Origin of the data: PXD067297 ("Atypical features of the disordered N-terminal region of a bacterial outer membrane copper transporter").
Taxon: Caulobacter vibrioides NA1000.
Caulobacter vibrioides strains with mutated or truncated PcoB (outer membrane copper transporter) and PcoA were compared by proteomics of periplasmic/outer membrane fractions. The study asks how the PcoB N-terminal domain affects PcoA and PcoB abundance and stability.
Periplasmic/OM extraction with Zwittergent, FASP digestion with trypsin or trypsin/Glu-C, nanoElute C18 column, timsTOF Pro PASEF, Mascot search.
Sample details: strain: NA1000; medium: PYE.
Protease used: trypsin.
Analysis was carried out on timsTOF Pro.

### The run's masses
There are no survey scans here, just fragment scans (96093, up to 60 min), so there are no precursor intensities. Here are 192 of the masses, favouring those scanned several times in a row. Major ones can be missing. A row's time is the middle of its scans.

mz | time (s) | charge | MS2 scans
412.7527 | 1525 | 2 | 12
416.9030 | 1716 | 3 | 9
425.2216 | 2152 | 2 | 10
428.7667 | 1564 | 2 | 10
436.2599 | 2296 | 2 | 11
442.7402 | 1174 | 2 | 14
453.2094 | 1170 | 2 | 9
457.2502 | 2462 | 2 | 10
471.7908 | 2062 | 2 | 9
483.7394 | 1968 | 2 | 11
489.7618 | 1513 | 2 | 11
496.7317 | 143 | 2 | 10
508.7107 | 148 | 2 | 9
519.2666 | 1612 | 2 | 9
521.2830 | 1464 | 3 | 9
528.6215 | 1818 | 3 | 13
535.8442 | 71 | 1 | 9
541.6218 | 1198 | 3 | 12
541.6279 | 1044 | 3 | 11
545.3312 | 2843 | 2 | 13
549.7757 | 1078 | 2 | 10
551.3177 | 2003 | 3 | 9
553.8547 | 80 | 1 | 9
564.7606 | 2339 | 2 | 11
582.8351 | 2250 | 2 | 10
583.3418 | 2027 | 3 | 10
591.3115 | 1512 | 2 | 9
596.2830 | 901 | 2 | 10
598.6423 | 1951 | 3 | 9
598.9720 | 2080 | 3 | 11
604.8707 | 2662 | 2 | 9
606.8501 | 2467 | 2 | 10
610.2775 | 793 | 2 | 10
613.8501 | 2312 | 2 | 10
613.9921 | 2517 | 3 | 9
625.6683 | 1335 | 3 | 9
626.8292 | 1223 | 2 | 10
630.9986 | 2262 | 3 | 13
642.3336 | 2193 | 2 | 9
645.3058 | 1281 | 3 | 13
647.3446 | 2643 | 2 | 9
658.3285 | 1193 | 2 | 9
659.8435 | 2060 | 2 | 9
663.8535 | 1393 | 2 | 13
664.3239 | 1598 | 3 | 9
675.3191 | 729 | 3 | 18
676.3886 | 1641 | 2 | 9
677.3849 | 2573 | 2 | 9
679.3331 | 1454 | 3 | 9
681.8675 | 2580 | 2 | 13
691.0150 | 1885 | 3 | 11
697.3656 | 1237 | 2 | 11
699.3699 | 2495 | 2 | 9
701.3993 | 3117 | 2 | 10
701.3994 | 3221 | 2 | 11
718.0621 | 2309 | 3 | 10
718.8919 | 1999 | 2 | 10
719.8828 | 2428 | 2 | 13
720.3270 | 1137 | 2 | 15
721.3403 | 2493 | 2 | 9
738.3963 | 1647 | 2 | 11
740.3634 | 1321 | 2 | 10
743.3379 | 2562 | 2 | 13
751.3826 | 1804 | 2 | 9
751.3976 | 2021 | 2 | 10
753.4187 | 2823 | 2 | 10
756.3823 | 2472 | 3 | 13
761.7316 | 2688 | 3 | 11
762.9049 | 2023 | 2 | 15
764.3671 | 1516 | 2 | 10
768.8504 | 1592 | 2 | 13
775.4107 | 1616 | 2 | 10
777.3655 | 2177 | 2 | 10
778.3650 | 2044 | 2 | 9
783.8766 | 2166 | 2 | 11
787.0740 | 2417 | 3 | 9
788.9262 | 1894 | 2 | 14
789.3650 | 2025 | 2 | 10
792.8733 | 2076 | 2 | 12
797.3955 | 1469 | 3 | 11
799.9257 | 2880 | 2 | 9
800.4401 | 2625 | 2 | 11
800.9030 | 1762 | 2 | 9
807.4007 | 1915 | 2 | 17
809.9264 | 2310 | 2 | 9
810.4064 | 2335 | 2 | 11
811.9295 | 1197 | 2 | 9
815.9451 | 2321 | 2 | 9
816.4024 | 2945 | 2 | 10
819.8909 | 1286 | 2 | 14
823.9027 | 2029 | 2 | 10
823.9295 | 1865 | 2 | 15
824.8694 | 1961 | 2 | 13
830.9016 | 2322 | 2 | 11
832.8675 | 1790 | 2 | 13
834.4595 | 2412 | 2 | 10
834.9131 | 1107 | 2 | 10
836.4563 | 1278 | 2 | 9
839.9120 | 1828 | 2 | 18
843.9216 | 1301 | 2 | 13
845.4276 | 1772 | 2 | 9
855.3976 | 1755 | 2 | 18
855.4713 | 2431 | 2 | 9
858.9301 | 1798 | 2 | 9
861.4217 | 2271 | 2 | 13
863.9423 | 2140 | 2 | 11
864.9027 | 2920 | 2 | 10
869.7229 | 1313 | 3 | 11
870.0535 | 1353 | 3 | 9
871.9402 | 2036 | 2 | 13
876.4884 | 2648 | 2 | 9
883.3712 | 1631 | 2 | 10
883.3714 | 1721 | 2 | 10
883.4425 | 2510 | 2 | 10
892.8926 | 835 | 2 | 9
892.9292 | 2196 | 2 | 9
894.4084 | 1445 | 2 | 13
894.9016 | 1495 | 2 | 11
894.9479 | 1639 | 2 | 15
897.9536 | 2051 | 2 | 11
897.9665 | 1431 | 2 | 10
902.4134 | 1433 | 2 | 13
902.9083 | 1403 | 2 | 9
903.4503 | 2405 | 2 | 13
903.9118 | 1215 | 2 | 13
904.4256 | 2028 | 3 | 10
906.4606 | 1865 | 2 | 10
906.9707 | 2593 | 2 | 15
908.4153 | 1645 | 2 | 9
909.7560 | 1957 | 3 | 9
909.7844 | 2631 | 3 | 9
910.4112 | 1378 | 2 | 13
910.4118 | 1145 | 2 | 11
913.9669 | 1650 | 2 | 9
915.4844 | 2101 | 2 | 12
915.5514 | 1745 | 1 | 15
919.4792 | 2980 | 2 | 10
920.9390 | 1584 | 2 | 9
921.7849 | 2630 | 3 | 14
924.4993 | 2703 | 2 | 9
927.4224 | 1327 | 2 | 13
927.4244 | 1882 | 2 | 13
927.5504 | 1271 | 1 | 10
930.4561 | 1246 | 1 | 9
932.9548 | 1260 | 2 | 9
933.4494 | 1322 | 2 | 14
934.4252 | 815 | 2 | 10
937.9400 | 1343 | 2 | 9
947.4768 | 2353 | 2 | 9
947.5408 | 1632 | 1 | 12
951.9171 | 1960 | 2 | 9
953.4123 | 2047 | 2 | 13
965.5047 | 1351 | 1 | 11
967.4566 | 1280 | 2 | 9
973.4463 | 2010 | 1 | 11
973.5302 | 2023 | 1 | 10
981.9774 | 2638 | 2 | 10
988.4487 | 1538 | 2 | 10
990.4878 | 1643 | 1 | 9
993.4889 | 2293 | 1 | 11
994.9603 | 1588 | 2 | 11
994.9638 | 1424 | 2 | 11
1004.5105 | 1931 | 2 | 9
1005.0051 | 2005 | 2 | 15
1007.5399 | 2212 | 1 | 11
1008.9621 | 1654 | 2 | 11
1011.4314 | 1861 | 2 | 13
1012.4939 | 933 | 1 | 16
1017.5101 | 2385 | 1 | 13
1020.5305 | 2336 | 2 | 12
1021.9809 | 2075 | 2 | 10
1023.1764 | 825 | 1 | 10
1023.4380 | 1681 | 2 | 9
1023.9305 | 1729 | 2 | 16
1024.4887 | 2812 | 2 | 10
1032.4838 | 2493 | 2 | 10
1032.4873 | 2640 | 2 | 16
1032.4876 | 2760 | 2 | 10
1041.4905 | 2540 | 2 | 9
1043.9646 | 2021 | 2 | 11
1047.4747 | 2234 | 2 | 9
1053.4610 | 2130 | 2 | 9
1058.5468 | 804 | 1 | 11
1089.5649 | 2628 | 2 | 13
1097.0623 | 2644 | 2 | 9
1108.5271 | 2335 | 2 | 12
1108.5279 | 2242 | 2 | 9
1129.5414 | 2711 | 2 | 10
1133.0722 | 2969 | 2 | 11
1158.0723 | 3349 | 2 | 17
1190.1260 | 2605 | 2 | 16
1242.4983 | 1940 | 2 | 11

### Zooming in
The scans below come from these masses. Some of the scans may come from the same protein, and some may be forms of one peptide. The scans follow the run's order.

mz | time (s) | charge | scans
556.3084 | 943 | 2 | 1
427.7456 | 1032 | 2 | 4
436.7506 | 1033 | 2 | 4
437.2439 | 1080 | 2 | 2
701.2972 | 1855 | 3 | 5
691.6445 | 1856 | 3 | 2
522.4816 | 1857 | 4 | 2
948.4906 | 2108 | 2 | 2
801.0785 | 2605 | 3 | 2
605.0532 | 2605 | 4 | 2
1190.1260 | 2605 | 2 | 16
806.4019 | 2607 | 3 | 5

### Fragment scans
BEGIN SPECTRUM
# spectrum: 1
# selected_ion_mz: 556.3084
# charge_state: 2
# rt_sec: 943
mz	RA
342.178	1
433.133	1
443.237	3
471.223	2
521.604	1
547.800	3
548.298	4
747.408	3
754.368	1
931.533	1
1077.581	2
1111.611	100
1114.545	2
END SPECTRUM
Suggested sequence: ARHSLFGPAR
ID confidence: 60%
Protein: TonB-dependent outer membrane receptor ChvT (chvT, A0A0H3CCA6), if the peptide is right
Peak assignments:
ion	m/z
prec+	1111.611
b(5)-NH3+	548.298
y(7)+	747.408
prec-NH3++	547.800

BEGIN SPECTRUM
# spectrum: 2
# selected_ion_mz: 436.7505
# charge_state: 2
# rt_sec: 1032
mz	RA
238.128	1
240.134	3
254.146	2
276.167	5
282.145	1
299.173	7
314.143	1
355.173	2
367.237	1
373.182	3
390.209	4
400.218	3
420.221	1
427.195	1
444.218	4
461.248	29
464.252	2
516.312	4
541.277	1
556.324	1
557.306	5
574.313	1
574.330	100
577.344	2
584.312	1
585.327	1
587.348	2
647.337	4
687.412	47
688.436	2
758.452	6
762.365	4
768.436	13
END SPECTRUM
Suggested sequence: NAILANTR
ID confidence: 99%
Protein: TonB-dependent outer membrane receptor ChvT (chvT, A0A0H3CCA6)
Peak assignments:
ion	m/z
y(5)+	574.330
y(6)+	687.412
y(4)+	461.248
b(3)+	299.173
y(7)+	758.452
y(5)-NH3+	557.306
y(2)+	276.167
y(3)+	390.209
y(4)-NH3+	444.218
y(3)-NH3+	373.182
int(LANT)	400.218
y(5)-H2O+	556.324
b(3)-NH3+	282.145

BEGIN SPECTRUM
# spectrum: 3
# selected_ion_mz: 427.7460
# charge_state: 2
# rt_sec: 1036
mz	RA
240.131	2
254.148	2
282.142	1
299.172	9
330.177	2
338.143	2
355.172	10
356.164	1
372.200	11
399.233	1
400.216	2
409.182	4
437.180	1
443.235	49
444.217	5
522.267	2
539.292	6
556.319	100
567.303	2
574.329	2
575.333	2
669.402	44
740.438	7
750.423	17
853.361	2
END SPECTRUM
Compared with scan 2, this peptide measures about 18.01 Da lighter. Recurring here: scan 2's b(3)+. Shifted by that mass: that scan's y(3)+ to 372.200, y(4)+ to 443.235, y(5)+ to 556.319, y(6)+ to 669.402, y(7)+ to 740.438.
Suggested sequence: NAILANT[Dehydrated]R
ID confidence: 85%
Protein: TonB-dependent outer membrane receptor ChvT (chvT, A0A0H3CCA6)
Peak assignments:
ion	m/z
y(5)+	556.319
y(4)+	443.235
y(6)+	669.402
y(3)+	372.200
y(3)-NH3+	355.172
b(3)+	299.172
y(7)+	740.438
y(5)-NH3+	539.292
b(3)-NH3+	282.142

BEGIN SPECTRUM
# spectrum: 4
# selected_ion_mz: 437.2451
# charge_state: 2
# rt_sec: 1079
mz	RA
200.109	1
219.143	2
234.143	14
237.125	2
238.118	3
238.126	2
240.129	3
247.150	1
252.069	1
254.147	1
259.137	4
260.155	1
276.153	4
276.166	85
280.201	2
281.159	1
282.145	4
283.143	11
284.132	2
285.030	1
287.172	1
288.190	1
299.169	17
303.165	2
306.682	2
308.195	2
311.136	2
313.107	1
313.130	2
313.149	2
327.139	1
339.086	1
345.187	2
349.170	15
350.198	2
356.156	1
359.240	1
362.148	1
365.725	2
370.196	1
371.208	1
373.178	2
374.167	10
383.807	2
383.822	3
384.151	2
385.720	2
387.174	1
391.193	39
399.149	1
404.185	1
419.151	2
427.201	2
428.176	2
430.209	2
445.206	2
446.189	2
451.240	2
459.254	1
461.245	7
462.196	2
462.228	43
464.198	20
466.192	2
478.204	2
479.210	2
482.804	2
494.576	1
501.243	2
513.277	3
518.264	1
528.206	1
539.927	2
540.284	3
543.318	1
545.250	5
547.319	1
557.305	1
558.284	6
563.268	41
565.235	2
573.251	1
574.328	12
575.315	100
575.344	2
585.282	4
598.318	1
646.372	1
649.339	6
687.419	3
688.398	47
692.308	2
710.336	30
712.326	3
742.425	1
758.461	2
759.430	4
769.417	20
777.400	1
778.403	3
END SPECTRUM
Relative to scan 2, this peptide measures about 0.99 Da heavier. Shared peaks include that scan's b(3)+ and y(2)+. Moved by the same mass: scan 2's y(3)+ to 391.193, y(4)+ to 462.228, y(5)+ to 575.315, y(6)+ to 688.398, y(7)+ to 759.430.
Suggested sequence: NAILAN[Deamidated]TR
ID confidence: 99%
Protein: TonB-dependent outer membrane receptor ChvT (chvT, A0A0H3CCA6)
Peak assignments:
ion	m/z
y(5)+	575.315
y(2)+	276.166
y(6)+	688.398
y(4)+	462.228
y(3)+	391.193
b(3)+	299.169
y(3)-NH3+	374.167
y(5)-NH3+	558.284
b(3)-NH3+	282.145
y(2)-NH3+	259.137
y(7)+	759.430
y(4)-NH3+	445.206
y(3)-H2O+	373.178
y(5)-H2O+	557.305
b(6)+	598.318
b(3)-H2O+	281.159

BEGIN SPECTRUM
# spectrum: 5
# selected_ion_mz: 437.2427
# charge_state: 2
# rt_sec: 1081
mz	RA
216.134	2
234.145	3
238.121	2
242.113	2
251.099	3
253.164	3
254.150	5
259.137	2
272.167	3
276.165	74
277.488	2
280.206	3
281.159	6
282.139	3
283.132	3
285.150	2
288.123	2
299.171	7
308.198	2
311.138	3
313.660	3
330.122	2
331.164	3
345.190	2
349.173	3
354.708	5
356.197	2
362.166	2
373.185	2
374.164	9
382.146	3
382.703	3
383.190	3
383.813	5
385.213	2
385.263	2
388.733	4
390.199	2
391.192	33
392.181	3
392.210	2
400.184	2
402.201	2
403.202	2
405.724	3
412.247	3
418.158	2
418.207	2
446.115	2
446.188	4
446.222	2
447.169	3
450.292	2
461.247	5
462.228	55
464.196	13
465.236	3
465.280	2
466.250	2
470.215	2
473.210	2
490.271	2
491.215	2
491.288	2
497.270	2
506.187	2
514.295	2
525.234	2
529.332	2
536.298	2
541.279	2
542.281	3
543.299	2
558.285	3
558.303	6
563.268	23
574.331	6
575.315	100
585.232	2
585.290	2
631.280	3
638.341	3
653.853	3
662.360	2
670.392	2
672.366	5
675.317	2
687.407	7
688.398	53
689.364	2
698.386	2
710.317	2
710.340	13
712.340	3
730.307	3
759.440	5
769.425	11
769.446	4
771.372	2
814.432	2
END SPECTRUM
Same precursor as scan 4 and at about the same time. Recurring here: that scan's b(3)+, y(2)+, y(3)+, y(4)+, y(5)+, y(6)+ and y(7)+.
Suggested sequence: NAILAN[Deamidated]TR
ID confidence: 99%
Protein: TonB-dependent outer membrane receptor ChvT (chvT, A0A0H3CCA6)
Peak assignments:
ion	m/z
y(5)+	575.315
y(2)+	276.165
y(4)+	462.228
y(6)+	688.398
y(3)+	391.192
y(3)-NH3+	374.164
b(3)+	299.171
b(3)-H2O+	281.159
y(7)+	759.440
b(3)-NH3+	282.139
y(5)-NH3+	558.285
y(6)-H2O+	670.392
y(2)-NH3+	259.137
b(5)-H2O+	465.280
y(3)-H2O+	373.185

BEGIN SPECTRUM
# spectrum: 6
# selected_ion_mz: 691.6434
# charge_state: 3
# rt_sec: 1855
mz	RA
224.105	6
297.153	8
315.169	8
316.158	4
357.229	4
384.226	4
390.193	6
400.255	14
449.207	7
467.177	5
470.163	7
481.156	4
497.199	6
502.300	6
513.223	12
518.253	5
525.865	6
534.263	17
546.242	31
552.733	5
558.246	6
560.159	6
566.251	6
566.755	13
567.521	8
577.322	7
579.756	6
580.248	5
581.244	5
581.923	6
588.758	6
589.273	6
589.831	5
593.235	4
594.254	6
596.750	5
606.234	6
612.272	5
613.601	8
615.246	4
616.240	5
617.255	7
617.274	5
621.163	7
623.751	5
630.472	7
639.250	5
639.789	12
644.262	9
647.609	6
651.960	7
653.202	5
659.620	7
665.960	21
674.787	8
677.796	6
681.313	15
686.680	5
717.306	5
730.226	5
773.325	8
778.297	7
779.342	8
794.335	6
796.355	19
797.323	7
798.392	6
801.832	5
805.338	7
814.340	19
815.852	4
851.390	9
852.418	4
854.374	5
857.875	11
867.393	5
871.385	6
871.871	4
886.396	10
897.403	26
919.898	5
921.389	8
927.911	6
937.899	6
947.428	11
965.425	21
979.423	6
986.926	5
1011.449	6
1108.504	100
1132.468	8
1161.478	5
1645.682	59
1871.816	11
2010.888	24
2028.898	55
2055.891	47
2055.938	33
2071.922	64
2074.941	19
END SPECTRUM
Suggested sequence: VTNIGGDGLNPNTDFSQGSR and an aluminium ion in place of three protons (+23.958 Da), position not fixed by the fragments
ID confidence: 40%
Protein: TonB-dependent outer membrane receptor ChvT (chvT, A0A0H3CCA6), if the peptide is right
Peak assignments:
ion	m/z
y(10)+	1108.504
y(16)+	1645.682
y(10)-NH3++	546.242
y(8)+	897.403
b(10)+	965.425
y(7)+	796.355
y(16)-H2O++	814.340
y(5)+	534.263
b(10)-H2O+	947.428
b(9)+	851.390
b(3)-H2O+	297.153
y(7)-NH3+	779.342
b(3)+	315.169
y(8)++	449.207
y(9)+	1011.449
y(18)-H2O++	927.911

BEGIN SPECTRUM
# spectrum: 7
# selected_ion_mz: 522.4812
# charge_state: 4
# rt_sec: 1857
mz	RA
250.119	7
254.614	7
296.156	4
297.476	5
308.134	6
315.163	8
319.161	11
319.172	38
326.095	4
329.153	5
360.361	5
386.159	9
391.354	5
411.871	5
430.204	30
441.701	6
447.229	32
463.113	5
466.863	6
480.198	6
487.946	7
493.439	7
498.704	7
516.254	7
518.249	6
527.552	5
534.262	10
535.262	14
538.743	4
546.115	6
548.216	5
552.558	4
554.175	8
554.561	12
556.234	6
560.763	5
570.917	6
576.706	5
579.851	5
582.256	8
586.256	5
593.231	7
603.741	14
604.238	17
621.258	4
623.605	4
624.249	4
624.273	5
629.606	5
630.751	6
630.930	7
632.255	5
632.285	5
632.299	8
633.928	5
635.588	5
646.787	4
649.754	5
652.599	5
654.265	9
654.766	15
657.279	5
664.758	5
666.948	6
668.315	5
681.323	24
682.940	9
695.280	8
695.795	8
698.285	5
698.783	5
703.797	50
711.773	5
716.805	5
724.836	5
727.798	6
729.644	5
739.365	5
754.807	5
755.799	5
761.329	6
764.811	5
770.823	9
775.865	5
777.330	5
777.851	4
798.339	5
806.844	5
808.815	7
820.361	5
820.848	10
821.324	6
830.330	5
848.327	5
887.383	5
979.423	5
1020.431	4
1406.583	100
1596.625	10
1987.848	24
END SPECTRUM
Suggested sequence: VTNIGGDGLNPNTDFSQGSR and a potassium ion in place of a proton (+37.956 Da), position not fixed by the fragments
ID confidence: 90%
Protein: TonB-dependent outer membrane receptor ChvT (chvT, A0A0H3CCA6)
Peak assignments:
ion	m/z
b(14)+	1406.583
y(3)+	319.172
y(4)+	447.229
y(4)-NH3+	430.204
y(6)+	681.323
y(19)+	1987.848
y(5)+	534.262
b(3)+	315.163
b(7)+	695.280
y(5)-H2O+	516.254
y(16)-H2O++	821.324
y(12)++	668.315
y(16)++	830.330
y(14)-NH3++	764.811
b(10)+	979.423

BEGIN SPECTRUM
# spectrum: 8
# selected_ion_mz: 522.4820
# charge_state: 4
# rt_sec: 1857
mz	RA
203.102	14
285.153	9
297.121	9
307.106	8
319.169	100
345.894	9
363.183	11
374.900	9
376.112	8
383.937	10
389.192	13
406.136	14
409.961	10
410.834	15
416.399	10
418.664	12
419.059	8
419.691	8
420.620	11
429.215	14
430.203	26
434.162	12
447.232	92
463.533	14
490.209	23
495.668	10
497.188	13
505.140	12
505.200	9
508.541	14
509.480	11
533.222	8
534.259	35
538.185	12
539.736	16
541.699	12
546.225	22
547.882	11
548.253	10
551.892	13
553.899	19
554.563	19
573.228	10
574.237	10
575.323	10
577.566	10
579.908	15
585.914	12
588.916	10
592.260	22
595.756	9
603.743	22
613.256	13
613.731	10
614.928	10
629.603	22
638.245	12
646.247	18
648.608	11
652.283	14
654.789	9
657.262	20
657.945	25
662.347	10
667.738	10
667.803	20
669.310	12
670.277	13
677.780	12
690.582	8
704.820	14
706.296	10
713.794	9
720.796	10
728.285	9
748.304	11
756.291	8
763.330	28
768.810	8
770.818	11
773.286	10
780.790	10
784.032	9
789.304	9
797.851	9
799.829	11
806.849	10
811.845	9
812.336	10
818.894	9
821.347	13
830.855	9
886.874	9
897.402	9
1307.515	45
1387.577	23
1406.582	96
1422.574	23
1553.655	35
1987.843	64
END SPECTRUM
Suggested sequence: VTNIGGDGLNPNTDFSQGSR + a calcium ion in place of two protons (+37.947 Da) (site open)
ID confidence: 40%
Protein: TonB-dependent outer membrane receptor ChvT (chvT, A0A0H3CCA6), if the peptide is right
Peak assignments:
ion	m/z
y(3)+	319.169
b(14)+	1406.582
y(4)+	447.232
y(19)+	1987.843
y(5)+	534.259
b(15)+	1553.655
y(4)-NH3+	430.203
y(4)-H2O+	429.215
y(16)-H2O++	821.347
int(NIG)	285.153
y(17)++	886.874
y(8)+	897.402

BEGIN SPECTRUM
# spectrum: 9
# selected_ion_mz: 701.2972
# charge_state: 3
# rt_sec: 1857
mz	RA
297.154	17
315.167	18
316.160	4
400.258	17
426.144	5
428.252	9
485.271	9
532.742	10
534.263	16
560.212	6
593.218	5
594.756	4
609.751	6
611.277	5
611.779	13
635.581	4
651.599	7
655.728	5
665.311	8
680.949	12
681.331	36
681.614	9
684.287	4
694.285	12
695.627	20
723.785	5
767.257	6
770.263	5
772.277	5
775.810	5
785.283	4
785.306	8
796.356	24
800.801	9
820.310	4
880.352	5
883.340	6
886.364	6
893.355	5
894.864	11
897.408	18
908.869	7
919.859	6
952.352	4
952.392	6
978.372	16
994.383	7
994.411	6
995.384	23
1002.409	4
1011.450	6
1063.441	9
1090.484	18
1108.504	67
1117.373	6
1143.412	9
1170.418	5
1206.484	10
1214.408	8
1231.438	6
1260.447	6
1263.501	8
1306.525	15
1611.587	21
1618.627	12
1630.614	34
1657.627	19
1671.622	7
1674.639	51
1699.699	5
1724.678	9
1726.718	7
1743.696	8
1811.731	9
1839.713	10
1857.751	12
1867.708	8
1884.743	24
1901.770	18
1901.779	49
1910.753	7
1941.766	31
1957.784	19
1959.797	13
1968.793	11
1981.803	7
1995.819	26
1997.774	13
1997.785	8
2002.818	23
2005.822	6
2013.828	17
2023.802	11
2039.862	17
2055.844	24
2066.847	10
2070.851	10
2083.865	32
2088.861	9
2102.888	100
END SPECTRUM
Relative to scan 7, this peptide measures about 14.97 Da heavier. Shared peaks include that scan's b(3)+, y(5)+ and y(6)+. Shifted by that mass: that scan's b(10)+ to 994.383, y(19)+ to 2002.818.
Suggested sequence: VTNIGGDGLNPNTDFSQGSR, carrying an iron(III) ion in place of three protons (+52.911 Da) at an undetermined site
ID confidence: 90%
Protein: TonB-dependent outer membrane receptor ChvT (chvT, A0A0H3CCA6)
Peak assignments:
ion	m/z
y(10)+	1108.504
y(16)+	1674.639
y(6)+	681.331
y(7)+	796.356
y(18)-NH3+	1884.743
y(19)+	2002.818
prec-NH3+++	695.627
y(16)-NH3+	1657.627
y(8)+	897.408
y(10)-H2O+	1090.484
y(18)+	1901.770
b(3)+	315.167
b(3)-H2O+	297.154
a(4)+	400.258
y(5)+	534.263
b(13)+	1306.525
y(11)++	611.779
b(4)+	428.252
y(15)-NH3++	800.801
b(5)+	485.271
b(19)-NH3+	1910.753
b(10)+	994.383
b(8)+	767.257
y(9)+	1011.450
y(14)-NH3++	772.277

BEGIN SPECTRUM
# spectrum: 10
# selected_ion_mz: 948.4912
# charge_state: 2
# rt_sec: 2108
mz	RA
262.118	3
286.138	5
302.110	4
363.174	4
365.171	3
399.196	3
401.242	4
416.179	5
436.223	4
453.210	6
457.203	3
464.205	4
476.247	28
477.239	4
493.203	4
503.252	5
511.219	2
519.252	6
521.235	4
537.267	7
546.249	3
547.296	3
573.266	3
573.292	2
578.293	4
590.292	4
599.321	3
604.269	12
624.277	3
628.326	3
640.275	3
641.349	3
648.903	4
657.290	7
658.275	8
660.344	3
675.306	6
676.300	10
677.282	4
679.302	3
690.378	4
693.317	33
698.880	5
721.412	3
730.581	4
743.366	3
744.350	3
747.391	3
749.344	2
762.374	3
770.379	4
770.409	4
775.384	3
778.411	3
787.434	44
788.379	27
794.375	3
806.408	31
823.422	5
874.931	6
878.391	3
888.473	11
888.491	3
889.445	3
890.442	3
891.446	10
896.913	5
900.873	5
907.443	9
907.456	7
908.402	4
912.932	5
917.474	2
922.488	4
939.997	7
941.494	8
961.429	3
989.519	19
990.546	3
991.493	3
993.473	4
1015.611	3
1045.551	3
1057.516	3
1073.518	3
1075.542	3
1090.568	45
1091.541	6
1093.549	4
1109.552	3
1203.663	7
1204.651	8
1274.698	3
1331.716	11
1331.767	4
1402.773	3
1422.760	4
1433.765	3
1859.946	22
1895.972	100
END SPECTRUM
Suggested sequence: FNTTTGAITTTPTISDVR
ID confidence: 99%
Protein: TonB-dependent outer membrane receptor ChvT (chvT, A0A0H3CCA6)
Peak assignments:
ion	m/z
prec+	1895.972
y(10)+	1090.568
y(7)+	787.434
b(7)+	693.317
b(8)+	806.408
y(4)+	476.247
y(9)+	989.519
b(6)-H2O+	604.269
y(13)+	1331.716
y(8)+	888.473
b(7)-NH3+	676.300
y(11)+	1203.663
b(9)+	907.456
b(11)-H2O+	1091.541
b(7)-H2O+	675.306
b(3)+	363.174
y(6)+	690.378
y(7)-NH3+	770.409
b(9)-NH3+	890.442
y(12)+	1274.698
a(8)+	778.411
b(11)+	1109.552
b(9)-H2O+	889.445
b(2)+	262.118

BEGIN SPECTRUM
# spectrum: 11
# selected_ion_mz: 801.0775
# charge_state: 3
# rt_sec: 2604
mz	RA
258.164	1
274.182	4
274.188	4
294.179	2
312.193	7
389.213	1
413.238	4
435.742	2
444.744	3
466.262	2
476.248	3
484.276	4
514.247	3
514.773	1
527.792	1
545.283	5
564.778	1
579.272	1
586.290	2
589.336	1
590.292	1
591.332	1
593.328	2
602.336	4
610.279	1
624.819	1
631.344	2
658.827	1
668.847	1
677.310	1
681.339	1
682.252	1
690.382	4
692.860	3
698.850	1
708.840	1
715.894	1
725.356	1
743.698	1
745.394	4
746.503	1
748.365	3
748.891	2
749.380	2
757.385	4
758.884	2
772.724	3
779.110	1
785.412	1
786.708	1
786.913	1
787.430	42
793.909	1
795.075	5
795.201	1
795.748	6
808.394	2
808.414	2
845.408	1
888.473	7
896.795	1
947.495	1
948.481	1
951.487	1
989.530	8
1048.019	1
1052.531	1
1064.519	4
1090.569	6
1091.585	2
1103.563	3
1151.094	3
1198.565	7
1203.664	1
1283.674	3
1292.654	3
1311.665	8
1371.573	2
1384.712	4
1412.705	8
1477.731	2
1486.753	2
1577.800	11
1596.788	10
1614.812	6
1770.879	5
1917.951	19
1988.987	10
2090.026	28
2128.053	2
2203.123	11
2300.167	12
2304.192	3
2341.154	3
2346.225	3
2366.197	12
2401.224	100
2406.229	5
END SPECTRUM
Suggested sequence: not identified

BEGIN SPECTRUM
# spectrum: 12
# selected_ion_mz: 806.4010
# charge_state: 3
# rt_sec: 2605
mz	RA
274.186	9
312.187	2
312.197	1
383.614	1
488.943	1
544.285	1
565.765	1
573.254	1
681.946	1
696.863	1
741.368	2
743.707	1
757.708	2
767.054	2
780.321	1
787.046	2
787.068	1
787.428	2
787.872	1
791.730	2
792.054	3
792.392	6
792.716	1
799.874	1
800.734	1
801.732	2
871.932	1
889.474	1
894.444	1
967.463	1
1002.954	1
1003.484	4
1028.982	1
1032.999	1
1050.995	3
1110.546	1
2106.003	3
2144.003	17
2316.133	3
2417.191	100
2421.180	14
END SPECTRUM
Suggested sequence: no peptide assigned

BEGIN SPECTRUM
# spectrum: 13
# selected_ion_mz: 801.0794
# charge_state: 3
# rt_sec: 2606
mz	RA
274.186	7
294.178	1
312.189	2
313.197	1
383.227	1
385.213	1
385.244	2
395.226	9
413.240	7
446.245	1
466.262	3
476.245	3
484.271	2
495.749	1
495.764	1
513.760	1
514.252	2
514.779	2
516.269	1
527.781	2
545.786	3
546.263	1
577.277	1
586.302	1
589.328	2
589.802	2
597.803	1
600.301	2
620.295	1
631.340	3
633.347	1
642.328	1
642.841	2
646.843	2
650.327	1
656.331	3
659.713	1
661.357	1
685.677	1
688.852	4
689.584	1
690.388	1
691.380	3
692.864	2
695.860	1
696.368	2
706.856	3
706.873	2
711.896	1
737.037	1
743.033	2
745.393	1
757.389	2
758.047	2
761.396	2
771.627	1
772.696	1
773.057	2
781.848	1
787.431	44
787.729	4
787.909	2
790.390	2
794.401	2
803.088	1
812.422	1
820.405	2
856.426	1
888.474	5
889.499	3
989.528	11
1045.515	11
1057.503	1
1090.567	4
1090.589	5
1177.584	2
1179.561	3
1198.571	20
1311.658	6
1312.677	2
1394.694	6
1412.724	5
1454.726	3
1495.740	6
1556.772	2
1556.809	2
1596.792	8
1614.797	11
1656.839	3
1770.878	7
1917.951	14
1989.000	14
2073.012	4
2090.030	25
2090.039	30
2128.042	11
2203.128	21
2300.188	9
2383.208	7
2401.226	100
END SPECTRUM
Suggested sequence: no peptide assigned

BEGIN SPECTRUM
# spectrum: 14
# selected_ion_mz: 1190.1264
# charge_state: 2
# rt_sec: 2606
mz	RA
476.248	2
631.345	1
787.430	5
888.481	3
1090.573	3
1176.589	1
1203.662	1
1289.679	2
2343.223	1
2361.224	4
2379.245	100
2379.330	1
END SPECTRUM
Relative to scan 10, the neutral mass is about 483.27 Da heavier. Shared peaks include scan 10's y(4)+, y(7)+, y(8)+, y(10)+ and y(11)+. Shifted by that mass: that scan's b(7)+ to 1176.589 (b(12)+ here), b(8)+ to 1289.679 (b(13)+ here).
Suggested sequence: TPITAFNTTTGAITTTPTISDVR
ID confidence: 90%
Protein: TonB-dependent outer membrane receptor ChvT (chvT, A0A0H3CCA6)
Peak assignments:
ion	m/z
prec+	2379.245
y(7)+	787.430
y(10)+	1090.573
y(8)+	888.481
y(4)+	476.248
b(13)+	1289.679
b(6)+	631.345
b(12)+	1176.589
y(11)+	1203.662

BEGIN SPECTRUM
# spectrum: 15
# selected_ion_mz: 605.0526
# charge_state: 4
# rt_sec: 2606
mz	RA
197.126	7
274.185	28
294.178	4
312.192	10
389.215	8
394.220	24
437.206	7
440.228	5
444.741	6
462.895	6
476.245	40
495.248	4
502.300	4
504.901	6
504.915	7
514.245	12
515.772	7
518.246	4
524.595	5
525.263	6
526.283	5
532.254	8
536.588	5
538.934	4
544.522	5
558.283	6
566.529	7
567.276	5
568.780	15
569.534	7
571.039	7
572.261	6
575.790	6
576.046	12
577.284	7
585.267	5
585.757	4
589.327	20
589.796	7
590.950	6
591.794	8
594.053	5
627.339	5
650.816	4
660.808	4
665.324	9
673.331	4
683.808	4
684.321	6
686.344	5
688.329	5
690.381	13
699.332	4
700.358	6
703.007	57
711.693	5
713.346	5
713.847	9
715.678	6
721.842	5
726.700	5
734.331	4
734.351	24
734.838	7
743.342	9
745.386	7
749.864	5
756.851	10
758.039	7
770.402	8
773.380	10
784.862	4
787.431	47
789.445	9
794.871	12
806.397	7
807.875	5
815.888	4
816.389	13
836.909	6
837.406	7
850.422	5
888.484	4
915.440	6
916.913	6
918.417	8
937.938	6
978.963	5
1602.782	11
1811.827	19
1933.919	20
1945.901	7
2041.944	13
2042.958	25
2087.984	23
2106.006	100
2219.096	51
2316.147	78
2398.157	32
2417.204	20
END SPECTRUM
Suggested sequence: unassigned

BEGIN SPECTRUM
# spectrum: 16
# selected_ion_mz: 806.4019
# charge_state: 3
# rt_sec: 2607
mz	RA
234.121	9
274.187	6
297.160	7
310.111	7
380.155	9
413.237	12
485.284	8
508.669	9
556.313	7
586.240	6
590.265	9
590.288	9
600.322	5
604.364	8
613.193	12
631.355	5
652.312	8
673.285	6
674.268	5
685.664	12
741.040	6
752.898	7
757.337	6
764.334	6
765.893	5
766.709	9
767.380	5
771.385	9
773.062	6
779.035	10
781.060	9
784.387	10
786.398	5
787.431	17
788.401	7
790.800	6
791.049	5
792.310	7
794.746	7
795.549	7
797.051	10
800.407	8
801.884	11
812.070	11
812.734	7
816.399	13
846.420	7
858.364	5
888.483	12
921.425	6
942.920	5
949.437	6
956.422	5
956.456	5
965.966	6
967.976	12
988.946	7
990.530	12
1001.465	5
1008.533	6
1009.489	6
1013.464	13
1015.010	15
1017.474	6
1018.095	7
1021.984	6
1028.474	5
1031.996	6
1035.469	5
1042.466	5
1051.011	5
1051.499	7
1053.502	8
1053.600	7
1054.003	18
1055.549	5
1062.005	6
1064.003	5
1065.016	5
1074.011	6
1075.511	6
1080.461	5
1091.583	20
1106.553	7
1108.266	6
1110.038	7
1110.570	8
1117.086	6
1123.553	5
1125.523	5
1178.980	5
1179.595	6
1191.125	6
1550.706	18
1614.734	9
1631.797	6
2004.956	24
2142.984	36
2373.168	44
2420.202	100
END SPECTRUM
Suggested sequence: no peptide assigned

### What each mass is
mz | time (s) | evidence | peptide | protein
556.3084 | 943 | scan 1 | ARHSLFGPAR (uncertain) | chvT, if the peptide is right
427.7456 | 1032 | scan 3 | NAILANT[Dehydrated]R | chvT
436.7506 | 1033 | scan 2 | NAILANTR | chvT
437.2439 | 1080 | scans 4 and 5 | NAILAN[Deamidated]TR | chvT
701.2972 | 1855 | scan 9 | VTNIGGDGLNPNTDFSQGSR with an iron(III) ion in place of three protons (+52.911 Da) (unlocalised) | chvT
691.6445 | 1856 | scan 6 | VTNIGGDGLNPNTDFSQGSR with an aluminium ion in place of three protons (+23.958 Da) (unlocalised) (only a guess) | chvT, if the peptide is right
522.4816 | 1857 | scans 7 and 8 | VTNIGGDGLNPNTDFSQGSR + a potassium ion in place of a proton (+37.956 Da) (site open) | chvT
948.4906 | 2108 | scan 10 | FNTTTGAITTTPTISDVR | chvT
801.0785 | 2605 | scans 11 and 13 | unassigned | -
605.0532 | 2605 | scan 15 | unassigned | -
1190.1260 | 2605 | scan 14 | TPITAFNTTTGAITTTPTISDVR | chvT
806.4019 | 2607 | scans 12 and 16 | unassigned | -

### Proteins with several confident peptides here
- Scans 2, 3, 4, 5, 7, 9, 10 and 14: 4 peptides of TonB-dependent outer membrane receptor ChvT (chvT, A0A0H3CCA6). These scans cover residues 345-364 and 443-473 of its 1093 residues. Scans 1, 6 and 8 may belong here too.